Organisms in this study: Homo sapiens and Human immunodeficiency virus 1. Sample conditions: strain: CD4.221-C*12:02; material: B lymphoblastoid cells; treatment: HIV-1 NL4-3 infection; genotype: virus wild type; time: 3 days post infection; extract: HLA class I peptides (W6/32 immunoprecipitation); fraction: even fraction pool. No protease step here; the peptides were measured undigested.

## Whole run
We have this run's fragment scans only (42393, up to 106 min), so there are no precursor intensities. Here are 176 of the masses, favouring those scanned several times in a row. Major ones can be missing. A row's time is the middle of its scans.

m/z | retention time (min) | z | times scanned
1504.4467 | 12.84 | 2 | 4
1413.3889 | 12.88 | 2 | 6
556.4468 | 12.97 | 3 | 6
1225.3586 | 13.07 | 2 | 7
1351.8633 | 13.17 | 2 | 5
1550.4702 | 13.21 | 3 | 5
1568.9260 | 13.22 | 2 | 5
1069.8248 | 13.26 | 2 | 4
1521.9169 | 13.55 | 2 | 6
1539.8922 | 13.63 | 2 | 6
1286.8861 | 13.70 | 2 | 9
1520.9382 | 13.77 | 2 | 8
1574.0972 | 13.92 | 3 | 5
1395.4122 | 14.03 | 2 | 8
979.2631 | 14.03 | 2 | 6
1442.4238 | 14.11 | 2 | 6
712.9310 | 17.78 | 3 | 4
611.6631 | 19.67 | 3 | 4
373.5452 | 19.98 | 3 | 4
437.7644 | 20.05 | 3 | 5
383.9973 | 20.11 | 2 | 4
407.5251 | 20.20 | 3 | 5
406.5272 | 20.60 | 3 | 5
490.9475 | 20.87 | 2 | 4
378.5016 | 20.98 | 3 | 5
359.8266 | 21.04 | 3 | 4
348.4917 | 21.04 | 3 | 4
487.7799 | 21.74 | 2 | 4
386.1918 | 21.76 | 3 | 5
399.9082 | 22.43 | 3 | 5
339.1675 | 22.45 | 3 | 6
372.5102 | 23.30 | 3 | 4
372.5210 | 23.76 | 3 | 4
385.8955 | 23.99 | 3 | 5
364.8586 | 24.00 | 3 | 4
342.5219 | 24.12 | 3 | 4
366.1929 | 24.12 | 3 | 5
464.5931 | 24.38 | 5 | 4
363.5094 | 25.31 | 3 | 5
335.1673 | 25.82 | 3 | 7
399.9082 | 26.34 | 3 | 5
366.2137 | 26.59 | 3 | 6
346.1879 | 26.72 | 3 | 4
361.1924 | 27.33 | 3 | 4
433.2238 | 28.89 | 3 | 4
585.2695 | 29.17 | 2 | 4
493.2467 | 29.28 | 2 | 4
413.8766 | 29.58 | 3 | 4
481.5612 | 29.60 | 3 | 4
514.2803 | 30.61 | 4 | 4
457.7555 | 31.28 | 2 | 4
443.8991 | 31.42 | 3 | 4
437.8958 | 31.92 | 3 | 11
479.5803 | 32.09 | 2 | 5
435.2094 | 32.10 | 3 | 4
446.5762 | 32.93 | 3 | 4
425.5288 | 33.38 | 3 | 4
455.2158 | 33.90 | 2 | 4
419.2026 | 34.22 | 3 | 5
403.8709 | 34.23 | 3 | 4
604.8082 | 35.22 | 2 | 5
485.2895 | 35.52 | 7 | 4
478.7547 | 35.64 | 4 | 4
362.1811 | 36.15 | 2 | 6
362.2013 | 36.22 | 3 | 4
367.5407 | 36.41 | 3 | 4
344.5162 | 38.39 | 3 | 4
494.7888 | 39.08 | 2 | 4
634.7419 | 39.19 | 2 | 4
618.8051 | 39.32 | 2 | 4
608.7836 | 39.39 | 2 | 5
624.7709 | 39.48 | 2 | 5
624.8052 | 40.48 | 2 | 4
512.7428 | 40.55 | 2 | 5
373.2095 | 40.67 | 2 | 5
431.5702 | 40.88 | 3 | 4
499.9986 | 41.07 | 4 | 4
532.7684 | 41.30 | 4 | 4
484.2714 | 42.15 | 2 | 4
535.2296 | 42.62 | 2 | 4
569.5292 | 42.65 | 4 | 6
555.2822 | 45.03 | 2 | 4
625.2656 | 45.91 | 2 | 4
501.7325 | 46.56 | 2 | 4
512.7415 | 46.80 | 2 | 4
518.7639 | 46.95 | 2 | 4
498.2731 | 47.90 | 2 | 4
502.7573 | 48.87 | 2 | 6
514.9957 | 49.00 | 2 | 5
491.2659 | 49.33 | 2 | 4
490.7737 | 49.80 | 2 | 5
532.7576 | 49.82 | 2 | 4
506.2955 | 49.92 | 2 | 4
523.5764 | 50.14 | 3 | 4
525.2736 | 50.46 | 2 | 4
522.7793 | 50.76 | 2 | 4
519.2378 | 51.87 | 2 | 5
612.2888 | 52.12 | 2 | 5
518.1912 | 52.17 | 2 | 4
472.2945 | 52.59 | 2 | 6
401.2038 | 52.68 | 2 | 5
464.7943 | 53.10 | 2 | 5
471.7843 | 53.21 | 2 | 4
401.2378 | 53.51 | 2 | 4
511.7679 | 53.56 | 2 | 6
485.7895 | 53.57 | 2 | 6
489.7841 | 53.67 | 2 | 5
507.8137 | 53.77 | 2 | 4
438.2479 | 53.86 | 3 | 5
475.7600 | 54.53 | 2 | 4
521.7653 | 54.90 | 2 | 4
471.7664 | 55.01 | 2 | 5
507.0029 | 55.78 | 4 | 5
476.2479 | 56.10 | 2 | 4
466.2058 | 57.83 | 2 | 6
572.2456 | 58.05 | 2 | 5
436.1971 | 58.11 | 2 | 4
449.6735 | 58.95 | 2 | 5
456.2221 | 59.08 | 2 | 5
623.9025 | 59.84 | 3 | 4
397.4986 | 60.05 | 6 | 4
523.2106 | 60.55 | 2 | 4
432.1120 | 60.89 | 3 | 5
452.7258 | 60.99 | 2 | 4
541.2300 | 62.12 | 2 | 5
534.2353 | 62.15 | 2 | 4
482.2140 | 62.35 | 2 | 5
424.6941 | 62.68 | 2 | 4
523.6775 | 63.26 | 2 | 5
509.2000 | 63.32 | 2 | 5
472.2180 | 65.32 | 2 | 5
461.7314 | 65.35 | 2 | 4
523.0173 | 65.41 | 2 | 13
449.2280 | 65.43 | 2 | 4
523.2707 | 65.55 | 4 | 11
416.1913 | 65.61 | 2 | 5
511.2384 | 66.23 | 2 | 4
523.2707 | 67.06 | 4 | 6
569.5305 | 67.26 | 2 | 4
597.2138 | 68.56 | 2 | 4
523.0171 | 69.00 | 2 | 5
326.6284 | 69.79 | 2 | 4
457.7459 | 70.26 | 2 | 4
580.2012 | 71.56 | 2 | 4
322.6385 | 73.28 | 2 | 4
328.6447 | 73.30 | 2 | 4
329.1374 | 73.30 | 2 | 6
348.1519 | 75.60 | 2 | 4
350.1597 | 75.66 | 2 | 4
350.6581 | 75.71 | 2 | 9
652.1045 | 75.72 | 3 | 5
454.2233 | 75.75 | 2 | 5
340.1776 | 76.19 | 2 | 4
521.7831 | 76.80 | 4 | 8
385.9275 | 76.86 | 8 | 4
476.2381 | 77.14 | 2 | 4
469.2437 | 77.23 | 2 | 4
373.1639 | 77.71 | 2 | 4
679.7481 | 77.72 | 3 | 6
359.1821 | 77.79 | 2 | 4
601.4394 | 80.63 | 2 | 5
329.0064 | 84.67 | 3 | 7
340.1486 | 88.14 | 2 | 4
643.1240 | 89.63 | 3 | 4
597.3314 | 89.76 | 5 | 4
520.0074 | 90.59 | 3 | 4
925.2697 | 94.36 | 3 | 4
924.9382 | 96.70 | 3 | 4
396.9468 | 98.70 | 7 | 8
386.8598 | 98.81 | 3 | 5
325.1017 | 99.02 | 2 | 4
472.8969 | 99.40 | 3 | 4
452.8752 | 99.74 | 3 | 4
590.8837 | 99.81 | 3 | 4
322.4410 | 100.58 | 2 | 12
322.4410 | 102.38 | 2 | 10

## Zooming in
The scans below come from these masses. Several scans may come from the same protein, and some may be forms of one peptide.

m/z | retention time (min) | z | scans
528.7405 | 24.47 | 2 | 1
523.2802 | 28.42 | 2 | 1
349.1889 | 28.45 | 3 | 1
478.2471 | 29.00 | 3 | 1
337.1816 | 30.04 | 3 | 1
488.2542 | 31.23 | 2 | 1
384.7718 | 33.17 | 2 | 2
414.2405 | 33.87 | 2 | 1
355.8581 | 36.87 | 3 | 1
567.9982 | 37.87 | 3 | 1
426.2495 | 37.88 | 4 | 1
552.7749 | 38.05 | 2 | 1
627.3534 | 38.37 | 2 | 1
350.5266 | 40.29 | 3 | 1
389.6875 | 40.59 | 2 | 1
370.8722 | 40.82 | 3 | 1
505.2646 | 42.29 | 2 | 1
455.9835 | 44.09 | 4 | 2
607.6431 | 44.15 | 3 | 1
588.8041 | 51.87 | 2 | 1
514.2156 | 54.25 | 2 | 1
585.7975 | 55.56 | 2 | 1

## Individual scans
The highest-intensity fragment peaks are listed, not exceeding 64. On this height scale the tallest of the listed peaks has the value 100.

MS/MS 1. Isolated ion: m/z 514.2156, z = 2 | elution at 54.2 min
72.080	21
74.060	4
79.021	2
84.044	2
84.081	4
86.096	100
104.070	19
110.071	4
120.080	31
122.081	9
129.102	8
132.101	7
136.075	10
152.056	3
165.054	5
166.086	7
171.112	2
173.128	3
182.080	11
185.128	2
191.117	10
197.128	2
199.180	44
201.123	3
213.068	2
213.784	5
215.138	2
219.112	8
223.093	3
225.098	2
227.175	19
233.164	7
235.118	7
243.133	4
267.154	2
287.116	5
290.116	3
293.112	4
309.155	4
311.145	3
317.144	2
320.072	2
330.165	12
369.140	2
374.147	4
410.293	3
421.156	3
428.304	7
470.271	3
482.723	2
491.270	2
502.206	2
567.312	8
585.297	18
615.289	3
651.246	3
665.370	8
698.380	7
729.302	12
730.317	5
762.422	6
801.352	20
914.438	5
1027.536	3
Likeliest peptide: unknown

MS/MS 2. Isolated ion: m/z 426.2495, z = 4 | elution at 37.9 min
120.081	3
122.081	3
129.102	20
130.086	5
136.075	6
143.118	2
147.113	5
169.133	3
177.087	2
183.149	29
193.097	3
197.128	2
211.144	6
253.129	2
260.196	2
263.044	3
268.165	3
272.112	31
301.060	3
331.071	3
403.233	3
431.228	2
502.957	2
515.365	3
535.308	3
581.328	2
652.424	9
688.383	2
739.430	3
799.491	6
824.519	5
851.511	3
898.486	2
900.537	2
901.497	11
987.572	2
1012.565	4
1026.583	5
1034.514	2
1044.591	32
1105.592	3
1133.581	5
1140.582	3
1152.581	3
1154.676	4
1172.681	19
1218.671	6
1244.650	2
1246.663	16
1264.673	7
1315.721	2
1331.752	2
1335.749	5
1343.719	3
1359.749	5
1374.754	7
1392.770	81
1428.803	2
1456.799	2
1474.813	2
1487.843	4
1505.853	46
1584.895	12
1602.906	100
Likeliest peptide: VPIGYKGSTFHRVIK [99%]
Source protein: Peptidyl-prolyl cis-trans isomerase H (PPIH, O43447)
Annotation: y1 147.113, y2 260.196, y4 515.365, y5 652.424, y6 799.491, y7 900.537, y8 987.572, y9 1044.591, y10 1172.681, y11 1335.749, y12 1392.770, y13 1505.853, y14 1602.906, b2 197.128, b12 1343.719, y1-H2O 129.102, y1-NH3 130.086, y9-H2O 1026.583, y10-H2O 1154.676, y12-H2O 1374.754, y12-NH3++ 688.383, y13-H2O 1487.843, y14-H2O 1584.895, a2 169.133, a12 1315.721, int PI-CO 183.149, int PI 211.144, int PIG 268.165, int PIGY 431.228, immonium F 120.081, immonium Y 136.075

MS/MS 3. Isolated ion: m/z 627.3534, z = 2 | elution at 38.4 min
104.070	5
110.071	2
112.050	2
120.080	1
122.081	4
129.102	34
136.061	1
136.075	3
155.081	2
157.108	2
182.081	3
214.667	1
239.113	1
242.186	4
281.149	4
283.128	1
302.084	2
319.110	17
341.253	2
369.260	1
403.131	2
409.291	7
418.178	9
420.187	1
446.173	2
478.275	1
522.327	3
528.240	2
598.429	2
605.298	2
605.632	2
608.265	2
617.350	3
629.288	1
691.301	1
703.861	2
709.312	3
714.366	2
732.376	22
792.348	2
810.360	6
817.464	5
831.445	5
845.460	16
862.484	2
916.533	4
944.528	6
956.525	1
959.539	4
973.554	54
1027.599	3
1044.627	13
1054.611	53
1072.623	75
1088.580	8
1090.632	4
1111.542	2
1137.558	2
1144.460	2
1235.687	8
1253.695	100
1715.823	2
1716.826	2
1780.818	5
Likeliest peptide: RAFGGKDIKVY [99%]
Source protein: Cleavage and polyadenylation specificity factor subunit 2 (CPSF2, Q9P2I0)
Annotation: y1 182.081, y2 281.149, y4 522.327, b6 617.350, b7 732.376, b8 845.460, b9 973.554, b10 1072.623, b7-H2O 714.366, b9-NH3 956.525, b9-H2O++ 478.275, b10-H2O 1054.611, a8 817.464, a10 1044.627, parent 1253.695, int IK 242.186, int IKV 341.253, immonium F 120.080, immonium Y 136.075

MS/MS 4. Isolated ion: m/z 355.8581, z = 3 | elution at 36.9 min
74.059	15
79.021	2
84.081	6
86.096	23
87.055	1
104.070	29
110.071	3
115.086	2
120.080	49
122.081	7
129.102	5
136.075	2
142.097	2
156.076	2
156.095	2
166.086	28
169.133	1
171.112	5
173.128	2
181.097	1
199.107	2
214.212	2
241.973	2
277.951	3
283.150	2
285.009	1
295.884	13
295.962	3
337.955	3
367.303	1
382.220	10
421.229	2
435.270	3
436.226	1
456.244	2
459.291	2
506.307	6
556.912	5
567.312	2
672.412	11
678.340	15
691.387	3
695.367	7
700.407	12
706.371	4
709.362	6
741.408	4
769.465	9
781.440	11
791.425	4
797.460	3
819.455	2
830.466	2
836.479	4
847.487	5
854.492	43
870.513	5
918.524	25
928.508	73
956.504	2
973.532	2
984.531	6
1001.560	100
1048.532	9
Likeliest peptide: M[+15.9949]ARANARLF [99%]
Source protein: Large ribosomal subunit protein eL13 (RPL13, P26373)
Annotation: y1 166.086, y3 435.270, y4 506.307, y6 691.387, y7 847.487, y8 918.524, y7-NH3 830.466, b4-CH4SO 382.220, b8-CH4SO 836.479, immonium L/I 86.096, immonium N 87.055, immonium F 120.080

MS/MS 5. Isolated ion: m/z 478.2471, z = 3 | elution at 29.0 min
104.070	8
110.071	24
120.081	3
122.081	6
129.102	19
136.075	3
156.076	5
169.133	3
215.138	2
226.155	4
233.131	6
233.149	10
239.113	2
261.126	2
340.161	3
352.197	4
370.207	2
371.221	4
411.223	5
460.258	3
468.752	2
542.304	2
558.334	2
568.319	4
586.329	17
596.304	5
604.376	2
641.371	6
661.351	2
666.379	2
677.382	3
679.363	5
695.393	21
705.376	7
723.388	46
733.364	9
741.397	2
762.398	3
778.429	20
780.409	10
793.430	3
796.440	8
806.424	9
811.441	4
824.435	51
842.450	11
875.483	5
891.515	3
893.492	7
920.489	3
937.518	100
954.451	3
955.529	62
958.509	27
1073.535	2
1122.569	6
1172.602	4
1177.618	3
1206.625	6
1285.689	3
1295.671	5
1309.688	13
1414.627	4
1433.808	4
Likeliest peptide: M[+15.9949]LVDPKHHRHF [90%]
Source protein: Vigilin (HDLBP, Q00341)
Annotation: y4 596.304, y5 733.364, y7 958.509, y8 1073.535, y9 1172.602, y10 1285.689, b2 261.126, b4-CH4SO 411.223, a2 233.131, immonium H 110.071, immonium F 120.081

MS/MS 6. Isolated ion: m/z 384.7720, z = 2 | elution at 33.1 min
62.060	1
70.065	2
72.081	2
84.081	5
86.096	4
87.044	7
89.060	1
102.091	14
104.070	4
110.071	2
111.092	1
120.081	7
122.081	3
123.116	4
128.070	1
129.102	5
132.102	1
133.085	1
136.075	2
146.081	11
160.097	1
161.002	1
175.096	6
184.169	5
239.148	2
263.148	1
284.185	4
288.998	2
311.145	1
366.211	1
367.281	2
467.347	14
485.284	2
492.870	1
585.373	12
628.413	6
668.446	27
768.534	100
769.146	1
Likeliest peptide: unknown

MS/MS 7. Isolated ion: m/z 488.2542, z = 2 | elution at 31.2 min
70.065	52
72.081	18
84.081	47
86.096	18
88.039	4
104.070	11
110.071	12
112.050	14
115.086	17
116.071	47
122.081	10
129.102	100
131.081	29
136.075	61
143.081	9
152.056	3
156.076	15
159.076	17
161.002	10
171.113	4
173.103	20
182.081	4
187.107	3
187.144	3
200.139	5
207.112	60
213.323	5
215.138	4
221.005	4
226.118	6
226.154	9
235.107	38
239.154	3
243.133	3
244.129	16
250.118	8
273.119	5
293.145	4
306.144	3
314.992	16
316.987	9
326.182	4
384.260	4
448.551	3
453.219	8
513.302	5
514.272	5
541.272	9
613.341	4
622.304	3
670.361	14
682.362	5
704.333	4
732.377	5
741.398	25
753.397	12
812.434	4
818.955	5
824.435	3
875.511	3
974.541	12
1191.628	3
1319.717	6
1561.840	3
Likeliest peptide: YAAGVRNPQ [99%]
Source protein: Polyadenylate-binding protein 1 (PABPC1, P11940) (or a close relative)
Annotation: y2 244.129, y4 514.272, y5 613.341, y6 670.361, y7 741.398, y8 812.434, b2 235.107, b3 306.144, b7 732.377, y2-H2O 226.118, a2 207.112, immonium P 70.065, immonium V 72.081, immonium Y 136.075

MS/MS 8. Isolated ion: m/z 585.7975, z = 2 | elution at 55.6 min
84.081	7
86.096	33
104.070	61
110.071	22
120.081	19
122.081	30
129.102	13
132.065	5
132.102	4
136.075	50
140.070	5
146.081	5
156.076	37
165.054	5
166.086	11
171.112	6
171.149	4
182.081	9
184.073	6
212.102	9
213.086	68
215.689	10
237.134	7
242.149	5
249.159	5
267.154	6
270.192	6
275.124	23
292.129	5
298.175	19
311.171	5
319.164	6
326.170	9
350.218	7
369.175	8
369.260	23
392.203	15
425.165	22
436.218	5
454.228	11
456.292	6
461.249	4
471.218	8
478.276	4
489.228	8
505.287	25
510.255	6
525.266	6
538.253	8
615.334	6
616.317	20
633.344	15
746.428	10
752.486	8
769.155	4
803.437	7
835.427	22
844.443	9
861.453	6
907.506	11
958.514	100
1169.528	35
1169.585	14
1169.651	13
Likeliest peptide: [-17.0265]-QTPDIQLVHH [99%]
Source protein: Epsilon-sarcoglycan (SGCE, O43556)
Annotation: y1 156.076, y3 392.203, y4 505.287, y5 633.344, y6 746.428, y7 861.453, y8 958.514, b2 213.086, b4 425.165, b5 538.253, y2-H2O 275.124, y5-NH3 616.317, b3-H2O 292.129, a5 510.255, int VH 237.134, int IQ 242.149, int PDI 326.170, int LVH 350.218, int PDIQ 454.228, int QLVH 478.276, immonium L/I 86.096, immonium H 110.071

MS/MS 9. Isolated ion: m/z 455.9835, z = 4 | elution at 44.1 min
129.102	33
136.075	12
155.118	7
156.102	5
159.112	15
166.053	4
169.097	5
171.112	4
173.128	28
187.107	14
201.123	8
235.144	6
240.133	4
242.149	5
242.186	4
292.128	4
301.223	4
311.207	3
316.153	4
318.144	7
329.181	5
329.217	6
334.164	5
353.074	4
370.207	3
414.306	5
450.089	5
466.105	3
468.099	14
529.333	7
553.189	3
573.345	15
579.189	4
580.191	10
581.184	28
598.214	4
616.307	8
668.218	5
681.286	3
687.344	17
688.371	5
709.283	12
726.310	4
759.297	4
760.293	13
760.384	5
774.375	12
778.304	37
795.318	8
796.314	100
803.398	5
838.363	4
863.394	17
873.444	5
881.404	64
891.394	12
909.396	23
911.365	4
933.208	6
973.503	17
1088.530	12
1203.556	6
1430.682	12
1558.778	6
Likeliest peptide: YVKNLDDGIDDERLR [90%]
Source protein: Polyadenylate-binding protein 1 (PABPC1, P11940) (or a close relative)
Annotation: y4 573.345, y5 688.371, y6 803.398, y8 973.503, y9 1088.530, y10 1203.556, y12 1430.682, y13 1558.778, a2 235.144, immonium Y 136.075

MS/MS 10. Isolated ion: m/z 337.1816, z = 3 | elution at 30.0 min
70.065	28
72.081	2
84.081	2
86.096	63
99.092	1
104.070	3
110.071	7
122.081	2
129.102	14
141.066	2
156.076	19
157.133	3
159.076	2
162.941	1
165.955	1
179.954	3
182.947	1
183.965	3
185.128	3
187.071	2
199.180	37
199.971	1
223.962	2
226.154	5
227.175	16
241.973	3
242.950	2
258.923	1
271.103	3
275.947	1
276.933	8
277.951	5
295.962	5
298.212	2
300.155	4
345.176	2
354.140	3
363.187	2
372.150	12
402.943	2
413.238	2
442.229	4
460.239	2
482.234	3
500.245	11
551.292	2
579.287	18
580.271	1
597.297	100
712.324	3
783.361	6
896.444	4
Likeliest peptide: IIADPKTDH [99%]
Source protein: RNA transcription, translation and transport factor protein (RTRAF, Q9Y224)
Annotation: y1 156.076, y2 271.103, y3 372.150, y4 500.245, y5 597.297, y6 712.324, y7 783.361, y8 896.444, b2 227.175, b3 298.212, b4 413.238, y3-H2O 354.140, y4-H2O 482.234, y5-H2O 579.287, y5-NH3 580.271, a2 199.180, int IA-CO 157.133, int AD-CO 159.076, int IA 185.128, int AD 187.071, int PK 226.154, int IAD 300.155, int KTD 345.176, int DPKT 442.229, immonium P 70.065, immonium K-NH3 84.081, immonium L/I 86.096, immonium H 110.071

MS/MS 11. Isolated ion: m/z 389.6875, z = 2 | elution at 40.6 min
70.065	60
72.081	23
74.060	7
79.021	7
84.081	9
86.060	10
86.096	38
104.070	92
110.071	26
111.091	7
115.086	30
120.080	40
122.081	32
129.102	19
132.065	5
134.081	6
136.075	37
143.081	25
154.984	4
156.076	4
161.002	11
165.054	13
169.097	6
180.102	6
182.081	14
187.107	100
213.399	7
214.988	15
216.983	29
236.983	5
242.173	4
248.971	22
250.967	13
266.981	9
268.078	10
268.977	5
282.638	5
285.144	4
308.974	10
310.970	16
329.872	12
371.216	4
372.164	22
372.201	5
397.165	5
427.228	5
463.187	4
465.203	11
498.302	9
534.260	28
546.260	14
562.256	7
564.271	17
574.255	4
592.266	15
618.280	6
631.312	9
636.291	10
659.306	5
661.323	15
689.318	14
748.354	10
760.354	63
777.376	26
Likeliest peptide: not identified

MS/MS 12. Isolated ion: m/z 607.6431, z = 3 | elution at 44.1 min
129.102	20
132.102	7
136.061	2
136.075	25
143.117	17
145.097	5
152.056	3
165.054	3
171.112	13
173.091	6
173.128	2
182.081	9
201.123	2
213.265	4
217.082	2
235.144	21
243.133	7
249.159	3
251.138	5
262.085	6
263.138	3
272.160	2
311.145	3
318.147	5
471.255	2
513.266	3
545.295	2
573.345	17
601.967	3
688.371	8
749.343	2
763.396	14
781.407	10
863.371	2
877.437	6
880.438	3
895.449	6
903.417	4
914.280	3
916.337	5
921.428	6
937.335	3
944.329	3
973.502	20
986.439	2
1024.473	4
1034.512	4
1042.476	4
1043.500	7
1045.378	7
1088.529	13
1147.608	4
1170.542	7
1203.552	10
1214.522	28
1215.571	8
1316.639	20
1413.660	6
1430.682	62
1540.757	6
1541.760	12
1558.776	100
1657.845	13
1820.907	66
The same neutral mass as scan 9, at another charge and at about the same time. Shared peaks include scan 9's y4, y5, y8, y9, y10, y12 and y13.
Likeliest peptide: YVKNLDDGIDDERLR [99%]
Source protein: Polyadenylate-binding protein 1 (PABPC1, P11940) (or a close relative)
Annotation: y4 573.345, y5 688.371, y8 973.502, y9 1088.529, y10 1203.552, y11 1316.639, y12 1430.682, y13 1558.776, y14 1657.845, b2 263.138, y12-NH3 1413.660, y13-H2O 1540.757, y13-NH3 1541.760, a2 235.144, parent-NH3+++ 601.967, parent 1820.907, int GI-CO 143.117, int GI 171.112, int KNLD 471.255, immonium Y 136.075

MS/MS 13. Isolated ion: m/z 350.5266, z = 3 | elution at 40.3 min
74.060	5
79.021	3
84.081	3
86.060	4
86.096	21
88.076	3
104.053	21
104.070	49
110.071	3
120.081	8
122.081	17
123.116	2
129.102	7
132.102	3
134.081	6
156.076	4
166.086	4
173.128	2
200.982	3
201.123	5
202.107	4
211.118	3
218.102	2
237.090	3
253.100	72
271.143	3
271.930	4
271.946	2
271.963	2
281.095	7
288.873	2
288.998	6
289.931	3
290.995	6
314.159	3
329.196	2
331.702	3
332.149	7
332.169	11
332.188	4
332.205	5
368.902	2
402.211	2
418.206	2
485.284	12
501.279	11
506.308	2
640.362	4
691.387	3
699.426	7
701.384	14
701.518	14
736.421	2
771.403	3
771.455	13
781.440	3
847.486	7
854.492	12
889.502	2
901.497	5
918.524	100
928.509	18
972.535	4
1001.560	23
Against scan 4, the neutral mass is about 15.99 Da lighter. Recurring here: that scan's y1, y4, y6, y7 and y8.
Likeliest peptide: MARANARLF [99%]
Source protein: Large ribosomal subunit protein eL13 (RPL13, P26373)
Annotation: y1 166.086, y4 506.308, y6 691.387, y7 847.486, y8 918.524, b7 771.403, y8-NH3 901.497, immonium L/I 86.096, immonium M 104.053, immonium F 120.081

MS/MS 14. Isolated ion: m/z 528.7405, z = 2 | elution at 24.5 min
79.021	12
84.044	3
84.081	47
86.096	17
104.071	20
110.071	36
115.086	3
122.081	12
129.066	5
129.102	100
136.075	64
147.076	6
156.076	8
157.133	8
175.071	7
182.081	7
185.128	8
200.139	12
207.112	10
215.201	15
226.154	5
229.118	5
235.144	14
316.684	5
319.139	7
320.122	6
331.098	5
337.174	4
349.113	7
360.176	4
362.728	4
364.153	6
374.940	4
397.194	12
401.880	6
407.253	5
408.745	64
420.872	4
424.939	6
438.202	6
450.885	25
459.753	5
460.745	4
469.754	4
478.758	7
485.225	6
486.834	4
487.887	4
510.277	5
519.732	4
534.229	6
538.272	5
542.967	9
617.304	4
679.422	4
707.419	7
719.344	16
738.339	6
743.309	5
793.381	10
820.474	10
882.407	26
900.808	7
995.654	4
Likeliest peptide: SSYGKSQHY [99%]
Source protein: Monocarboxylate transporter 1 (SLC16A1, P53985)
Annotation: y1 182.081, y2 319.139, y4 534.229, y6 719.344, y6++ 360.176, y7 882.407, y8++ 485.225, b2 175.071, b7 738.339, b8++ 438.202, b3-H2O 320.122, a2 147.076, parent-H2O++ 519.732, immonium Q-NH3 84.044, immonium K-NH3 84.081, immonium H 110.071, immonium Y 136.075

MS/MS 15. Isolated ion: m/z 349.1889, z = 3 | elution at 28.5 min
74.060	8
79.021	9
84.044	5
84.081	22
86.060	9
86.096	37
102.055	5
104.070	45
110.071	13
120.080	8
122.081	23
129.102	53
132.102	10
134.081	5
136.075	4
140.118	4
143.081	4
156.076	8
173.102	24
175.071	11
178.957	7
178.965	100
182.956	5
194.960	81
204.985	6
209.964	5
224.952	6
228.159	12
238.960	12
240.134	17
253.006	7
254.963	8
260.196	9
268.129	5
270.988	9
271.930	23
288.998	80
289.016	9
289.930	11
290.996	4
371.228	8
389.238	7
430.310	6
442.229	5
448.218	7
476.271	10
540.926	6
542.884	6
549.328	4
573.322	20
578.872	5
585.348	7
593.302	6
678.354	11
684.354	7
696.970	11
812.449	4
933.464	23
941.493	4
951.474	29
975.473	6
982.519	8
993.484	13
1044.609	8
Likeliest peptide: NTKEPSEKL [90%]
Source protein: E3 ubiquitin-protein ligase RBBP6 (RBBP6, Q7Z6E9)
Annotation: y1 132.102, y2 260.196, y3 389.238, y4 476.271, y5 573.322, y3-H2O 371.228, y6-H2O 684.354, y7-H2O 812.449, immonium T 74.060, immonium E-H2O 84.044, immonium K-NH3 84.081, immonium L/I 86.096, immonium E 102.055

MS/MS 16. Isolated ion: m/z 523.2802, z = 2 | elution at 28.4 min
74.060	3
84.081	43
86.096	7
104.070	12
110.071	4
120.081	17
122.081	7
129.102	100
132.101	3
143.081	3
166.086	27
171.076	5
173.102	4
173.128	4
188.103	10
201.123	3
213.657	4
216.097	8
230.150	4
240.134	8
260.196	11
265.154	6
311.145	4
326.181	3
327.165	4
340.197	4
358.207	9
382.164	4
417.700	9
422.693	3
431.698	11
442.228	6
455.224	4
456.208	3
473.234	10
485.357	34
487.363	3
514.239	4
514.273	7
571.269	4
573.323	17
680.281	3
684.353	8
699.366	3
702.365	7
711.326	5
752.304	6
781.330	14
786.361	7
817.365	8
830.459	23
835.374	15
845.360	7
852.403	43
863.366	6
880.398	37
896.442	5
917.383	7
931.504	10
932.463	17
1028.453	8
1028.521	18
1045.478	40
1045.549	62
Same neutral mass as scan 15, in a different charge state and at about the same time. Shared peaks include scan 15's y1, y2 and y5.
Likeliest peptide: NTKEPSEKL [99%]
Source protein: E3 ubiquitin-protein ligase RBBP6 (RBBP6, Q7Z6E9)
Annotation: y1 132.101, y2 260.196, y5 573.323, y6 702.365, y7 830.459, y8 931.504, b2 216.097, b4 473.234, b7 786.361, y6-H2O 684.353, b3-H2O 326.181, b3-NH3 327.165, b4-H2O 455.224, b4-NH3 456.208, b8-H2O 896.442, a2 188.103, parent-H2O++ 514.273, parent 1045.549, immonium T 74.060, immonium K-NH3 84.081, immonium L/I 86.096

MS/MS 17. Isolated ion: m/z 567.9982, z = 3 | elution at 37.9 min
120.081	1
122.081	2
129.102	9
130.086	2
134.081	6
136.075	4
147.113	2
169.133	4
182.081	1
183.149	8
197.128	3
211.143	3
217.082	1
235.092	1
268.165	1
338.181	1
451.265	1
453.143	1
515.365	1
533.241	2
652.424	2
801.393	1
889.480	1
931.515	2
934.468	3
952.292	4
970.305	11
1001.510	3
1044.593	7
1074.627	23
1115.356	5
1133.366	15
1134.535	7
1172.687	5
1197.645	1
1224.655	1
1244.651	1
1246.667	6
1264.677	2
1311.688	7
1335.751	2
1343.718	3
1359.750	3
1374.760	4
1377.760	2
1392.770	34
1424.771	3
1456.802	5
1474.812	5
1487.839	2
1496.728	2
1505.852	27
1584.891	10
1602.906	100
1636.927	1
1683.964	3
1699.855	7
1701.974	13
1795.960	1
Same neutral mass as scan 2, at another charge and at about the same time. Shared peaks include scan 2's y4, y5, y9, y10, y11, y12, y13 and y14.
Likeliest peptide: VPIGYKGSTFHRVIK [99%]
Source protein: Peptidyl-prolyl cis-trans isomerase H (PPIH, O43447)
Annotation: y1 147.113, y4 515.365, y5 652.424, y9 1044.593, y10 1172.687, y11 1335.751, y12 1392.770, y13 1505.852, y14 1602.906, b2 197.128, b12 1343.718, y1-H2O 129.102, y1-NH3 130.086, y12-H2O 1374.760, y13-H2O 1487.839, y14-H2O 1584.891, b13-H2O 1424.771, a2 169.133, parent 1701.974, int PI-CO 183.149, int PI 211.143, int PIG 268.165, immonium F 120.081, immonium Y 136.075

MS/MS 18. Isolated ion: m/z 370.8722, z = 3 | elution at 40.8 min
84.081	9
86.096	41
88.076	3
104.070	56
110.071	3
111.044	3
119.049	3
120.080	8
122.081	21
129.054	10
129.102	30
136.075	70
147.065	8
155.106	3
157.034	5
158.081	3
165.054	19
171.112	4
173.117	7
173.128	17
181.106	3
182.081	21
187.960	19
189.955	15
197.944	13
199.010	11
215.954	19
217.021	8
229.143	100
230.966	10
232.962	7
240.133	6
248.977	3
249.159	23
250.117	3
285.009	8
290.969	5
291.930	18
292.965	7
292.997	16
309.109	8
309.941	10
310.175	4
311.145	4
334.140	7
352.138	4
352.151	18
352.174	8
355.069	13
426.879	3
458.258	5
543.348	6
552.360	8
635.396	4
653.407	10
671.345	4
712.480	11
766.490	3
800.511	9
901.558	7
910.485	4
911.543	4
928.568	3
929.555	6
Likeliest peptide: SLKEITEKY [90%]
Source protein: Peroxisomal biogenesis factor 19 (PEX19, P40855)
Annotation: y1 182.081, y2 310.175, y7 910.485, b4 458.258, a2 173.128, immonium K-NH3 84.081, immonium L/I 86.096, immonium Y 136.075

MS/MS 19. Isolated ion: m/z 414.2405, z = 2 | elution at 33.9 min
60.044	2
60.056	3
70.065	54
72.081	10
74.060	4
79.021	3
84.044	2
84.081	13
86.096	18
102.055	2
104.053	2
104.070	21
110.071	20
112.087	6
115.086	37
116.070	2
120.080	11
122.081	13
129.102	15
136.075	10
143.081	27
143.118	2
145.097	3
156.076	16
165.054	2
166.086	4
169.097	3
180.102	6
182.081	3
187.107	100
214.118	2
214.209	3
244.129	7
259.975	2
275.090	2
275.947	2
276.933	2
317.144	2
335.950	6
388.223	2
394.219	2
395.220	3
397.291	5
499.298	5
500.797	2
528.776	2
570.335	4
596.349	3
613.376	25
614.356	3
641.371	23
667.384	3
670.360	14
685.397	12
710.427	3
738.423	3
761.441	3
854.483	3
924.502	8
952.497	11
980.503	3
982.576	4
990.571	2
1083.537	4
Likeliest peptide: AAATRGLPA [90%]
Source protein: NADH dehydrogenase [ubiquinone] 1 beta subcomplex subunit 11, mitochondrial (NDUFB11, Q9NX14)
Annotation: y2 187.107, y6 614.356, y7 685.397, b2 143.081, b3 214.118, b7 641.371, b8 738.423, y2-H2O 169.097, y6-H2O 596.349, y7-H2O 667.384, a2 115.086, a7 613.376, a8 710.427, int AAT 244.129, immonium P 70.065, immonium T 74.060, immonium L/I 86.096, immonium R-NH3 112.087

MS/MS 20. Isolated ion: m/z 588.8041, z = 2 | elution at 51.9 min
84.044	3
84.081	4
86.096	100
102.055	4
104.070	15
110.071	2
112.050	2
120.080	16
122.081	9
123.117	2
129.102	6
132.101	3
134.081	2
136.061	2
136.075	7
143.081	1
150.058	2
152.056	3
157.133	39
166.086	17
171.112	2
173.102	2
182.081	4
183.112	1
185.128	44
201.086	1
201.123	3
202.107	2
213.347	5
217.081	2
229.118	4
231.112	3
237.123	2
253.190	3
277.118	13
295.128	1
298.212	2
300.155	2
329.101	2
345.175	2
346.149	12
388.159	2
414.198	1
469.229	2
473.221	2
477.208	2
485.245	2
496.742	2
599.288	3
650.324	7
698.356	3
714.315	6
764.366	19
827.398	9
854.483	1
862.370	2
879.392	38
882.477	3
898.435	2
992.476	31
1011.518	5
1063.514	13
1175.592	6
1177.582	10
Likeliest peptide: IAIDNGRAAEF [99%]
Source protein: Zinc finger CCHC-type and RNA-binding motif-containing protein 1 (ZCRB1, Q8TBF4)
Annotation: y1 166.086, y2 295.128, y6 650.324, y7 764.366, y8 879.392, y9 992.476, y9++ 496.742, y10 1063.514, b2 185.128, b3 298.212, b9 882.477, b10 1011.518, y2-H2O 277.118, y8-NH3 862.370, a2 157.133, a9 854.483, int AA 143.081, int AE 201.086, int ID-CO 201.123, int ID 229.118, int AID 300.155, int AIDN 414.198, immonium E-H2O 84.044, immonium L/I 86.096, immonium E 102.055, immonium F 120.080

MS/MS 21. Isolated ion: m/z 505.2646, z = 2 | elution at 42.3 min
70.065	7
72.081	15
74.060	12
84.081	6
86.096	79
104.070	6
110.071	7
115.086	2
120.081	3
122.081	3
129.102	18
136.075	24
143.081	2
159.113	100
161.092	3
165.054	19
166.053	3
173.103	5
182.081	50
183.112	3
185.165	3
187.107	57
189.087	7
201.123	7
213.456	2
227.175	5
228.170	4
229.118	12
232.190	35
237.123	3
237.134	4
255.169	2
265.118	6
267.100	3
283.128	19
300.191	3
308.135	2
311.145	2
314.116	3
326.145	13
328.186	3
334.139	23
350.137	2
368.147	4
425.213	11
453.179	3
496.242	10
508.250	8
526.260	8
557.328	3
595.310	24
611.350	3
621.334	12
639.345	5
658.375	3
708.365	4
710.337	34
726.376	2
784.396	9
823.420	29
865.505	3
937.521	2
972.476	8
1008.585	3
Likeliest peptide: SVIDVKTTM[+15.9949] [99%]
Source protein: TATA element modulatory factor (TMF1, P82094)
Annotation: y1 166.053, y2 267.100, y3 368.147, y4 496.242, y5 595.310, y6 710.337, y7 823.420, b2 187.107, b3 300.191, y3-H2O 350.137, a2 159.113, int ID-CO 201.123, int VK 228.170, int ID 229.118, int VID 328.186, immonium V 72.081, immonium T 74.060, immonium K-NH3 84.081, immonium L/I 86.096

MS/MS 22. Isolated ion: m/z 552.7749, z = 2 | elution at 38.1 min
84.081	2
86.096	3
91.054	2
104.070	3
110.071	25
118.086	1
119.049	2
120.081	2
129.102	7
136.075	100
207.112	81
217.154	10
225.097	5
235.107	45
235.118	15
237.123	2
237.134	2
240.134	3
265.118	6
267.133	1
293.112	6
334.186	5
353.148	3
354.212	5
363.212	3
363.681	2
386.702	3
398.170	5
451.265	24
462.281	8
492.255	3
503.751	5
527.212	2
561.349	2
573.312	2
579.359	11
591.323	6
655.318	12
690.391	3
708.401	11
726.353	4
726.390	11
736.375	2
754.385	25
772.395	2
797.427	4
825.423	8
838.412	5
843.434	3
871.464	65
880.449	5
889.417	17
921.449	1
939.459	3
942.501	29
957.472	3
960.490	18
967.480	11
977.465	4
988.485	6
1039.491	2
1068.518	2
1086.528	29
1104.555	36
Likeliest peptide: HSQDRLTTF [90%]
Source protein: Leucine-rich repeat-containing protein 45 (LRRC45, Q96CN5)
Annotation: y2 267.133, y7 880.449, y8 967.480, b2 225.097, b7 838.412, b8 939.459, b8-H2O 921.449, immonium L/I 86.096, immonium H 110.071, immonium F 120.081

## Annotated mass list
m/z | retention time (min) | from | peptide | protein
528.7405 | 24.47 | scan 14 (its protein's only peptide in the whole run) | SSYGKSQHY | SLC16A1 (rests on one peptide)
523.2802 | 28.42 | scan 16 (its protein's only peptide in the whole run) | NTKEPSEKL | RBBP6 (rests on one peptide)
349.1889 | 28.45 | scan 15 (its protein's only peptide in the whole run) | NTKEPSEKL | RBBP6 (rests on one peptide)
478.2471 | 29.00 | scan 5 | M[+15.9949]LVDPKHHRHF | HDLBP
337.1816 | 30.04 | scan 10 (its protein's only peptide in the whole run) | IIADPKTDH | RTRAF (rests on one peptide)
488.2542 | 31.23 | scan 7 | YAAGVRNPQ | PABPC1 (or a close relative)
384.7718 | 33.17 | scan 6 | no label | -
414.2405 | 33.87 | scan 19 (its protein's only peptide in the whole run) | AAATRGLPA | NDUFB11 (rests on one peptide)
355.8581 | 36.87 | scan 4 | M[+15.9949]ARANARLF | RPL13
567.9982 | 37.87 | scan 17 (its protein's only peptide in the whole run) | VPIGYKGSTFHRVIK | PPIH (rests on one peptide)
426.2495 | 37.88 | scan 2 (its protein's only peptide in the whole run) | VPIGYKGSTFHRVIK | PPIH (rests on one peptide)
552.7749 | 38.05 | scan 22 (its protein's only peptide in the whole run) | HSQDRLTTF | LRRC45 (rests on one peptide)
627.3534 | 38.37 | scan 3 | RAFGGKDIKVY | CPSF2
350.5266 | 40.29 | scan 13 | MARANARLF | RPL13
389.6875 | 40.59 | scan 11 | no label | -
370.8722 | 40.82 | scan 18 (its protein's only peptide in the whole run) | SLKEITEKY | PEX19 (rests on one peptide)
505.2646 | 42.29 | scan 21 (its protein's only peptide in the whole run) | SVIDVKTTM[+15.9949] | TMF1 (rests on one peptide)
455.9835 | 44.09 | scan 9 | YVKNLDDGIDDERLR | PABPC1 (or a close relative)
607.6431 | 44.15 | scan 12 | YVKNLDDGIDDERLR | PABPC1 (or a close relative)
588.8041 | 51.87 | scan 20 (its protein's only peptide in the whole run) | IAIDNGRAAEF | ZCRB1 (rests on one peptide)
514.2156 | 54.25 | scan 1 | no label | -
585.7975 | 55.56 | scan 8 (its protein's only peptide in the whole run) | [-17.0265]-QTPDIQLVHH | SGCE (rests on one peptide)

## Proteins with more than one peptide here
- Scans 7, 9 and 12: 2 peptides of Polyadenylate-binding protein 1 (PABPC1, P11940). These scans cover residues 297-311 and 513-521 of its 636 residues. Each could also come from a close relative.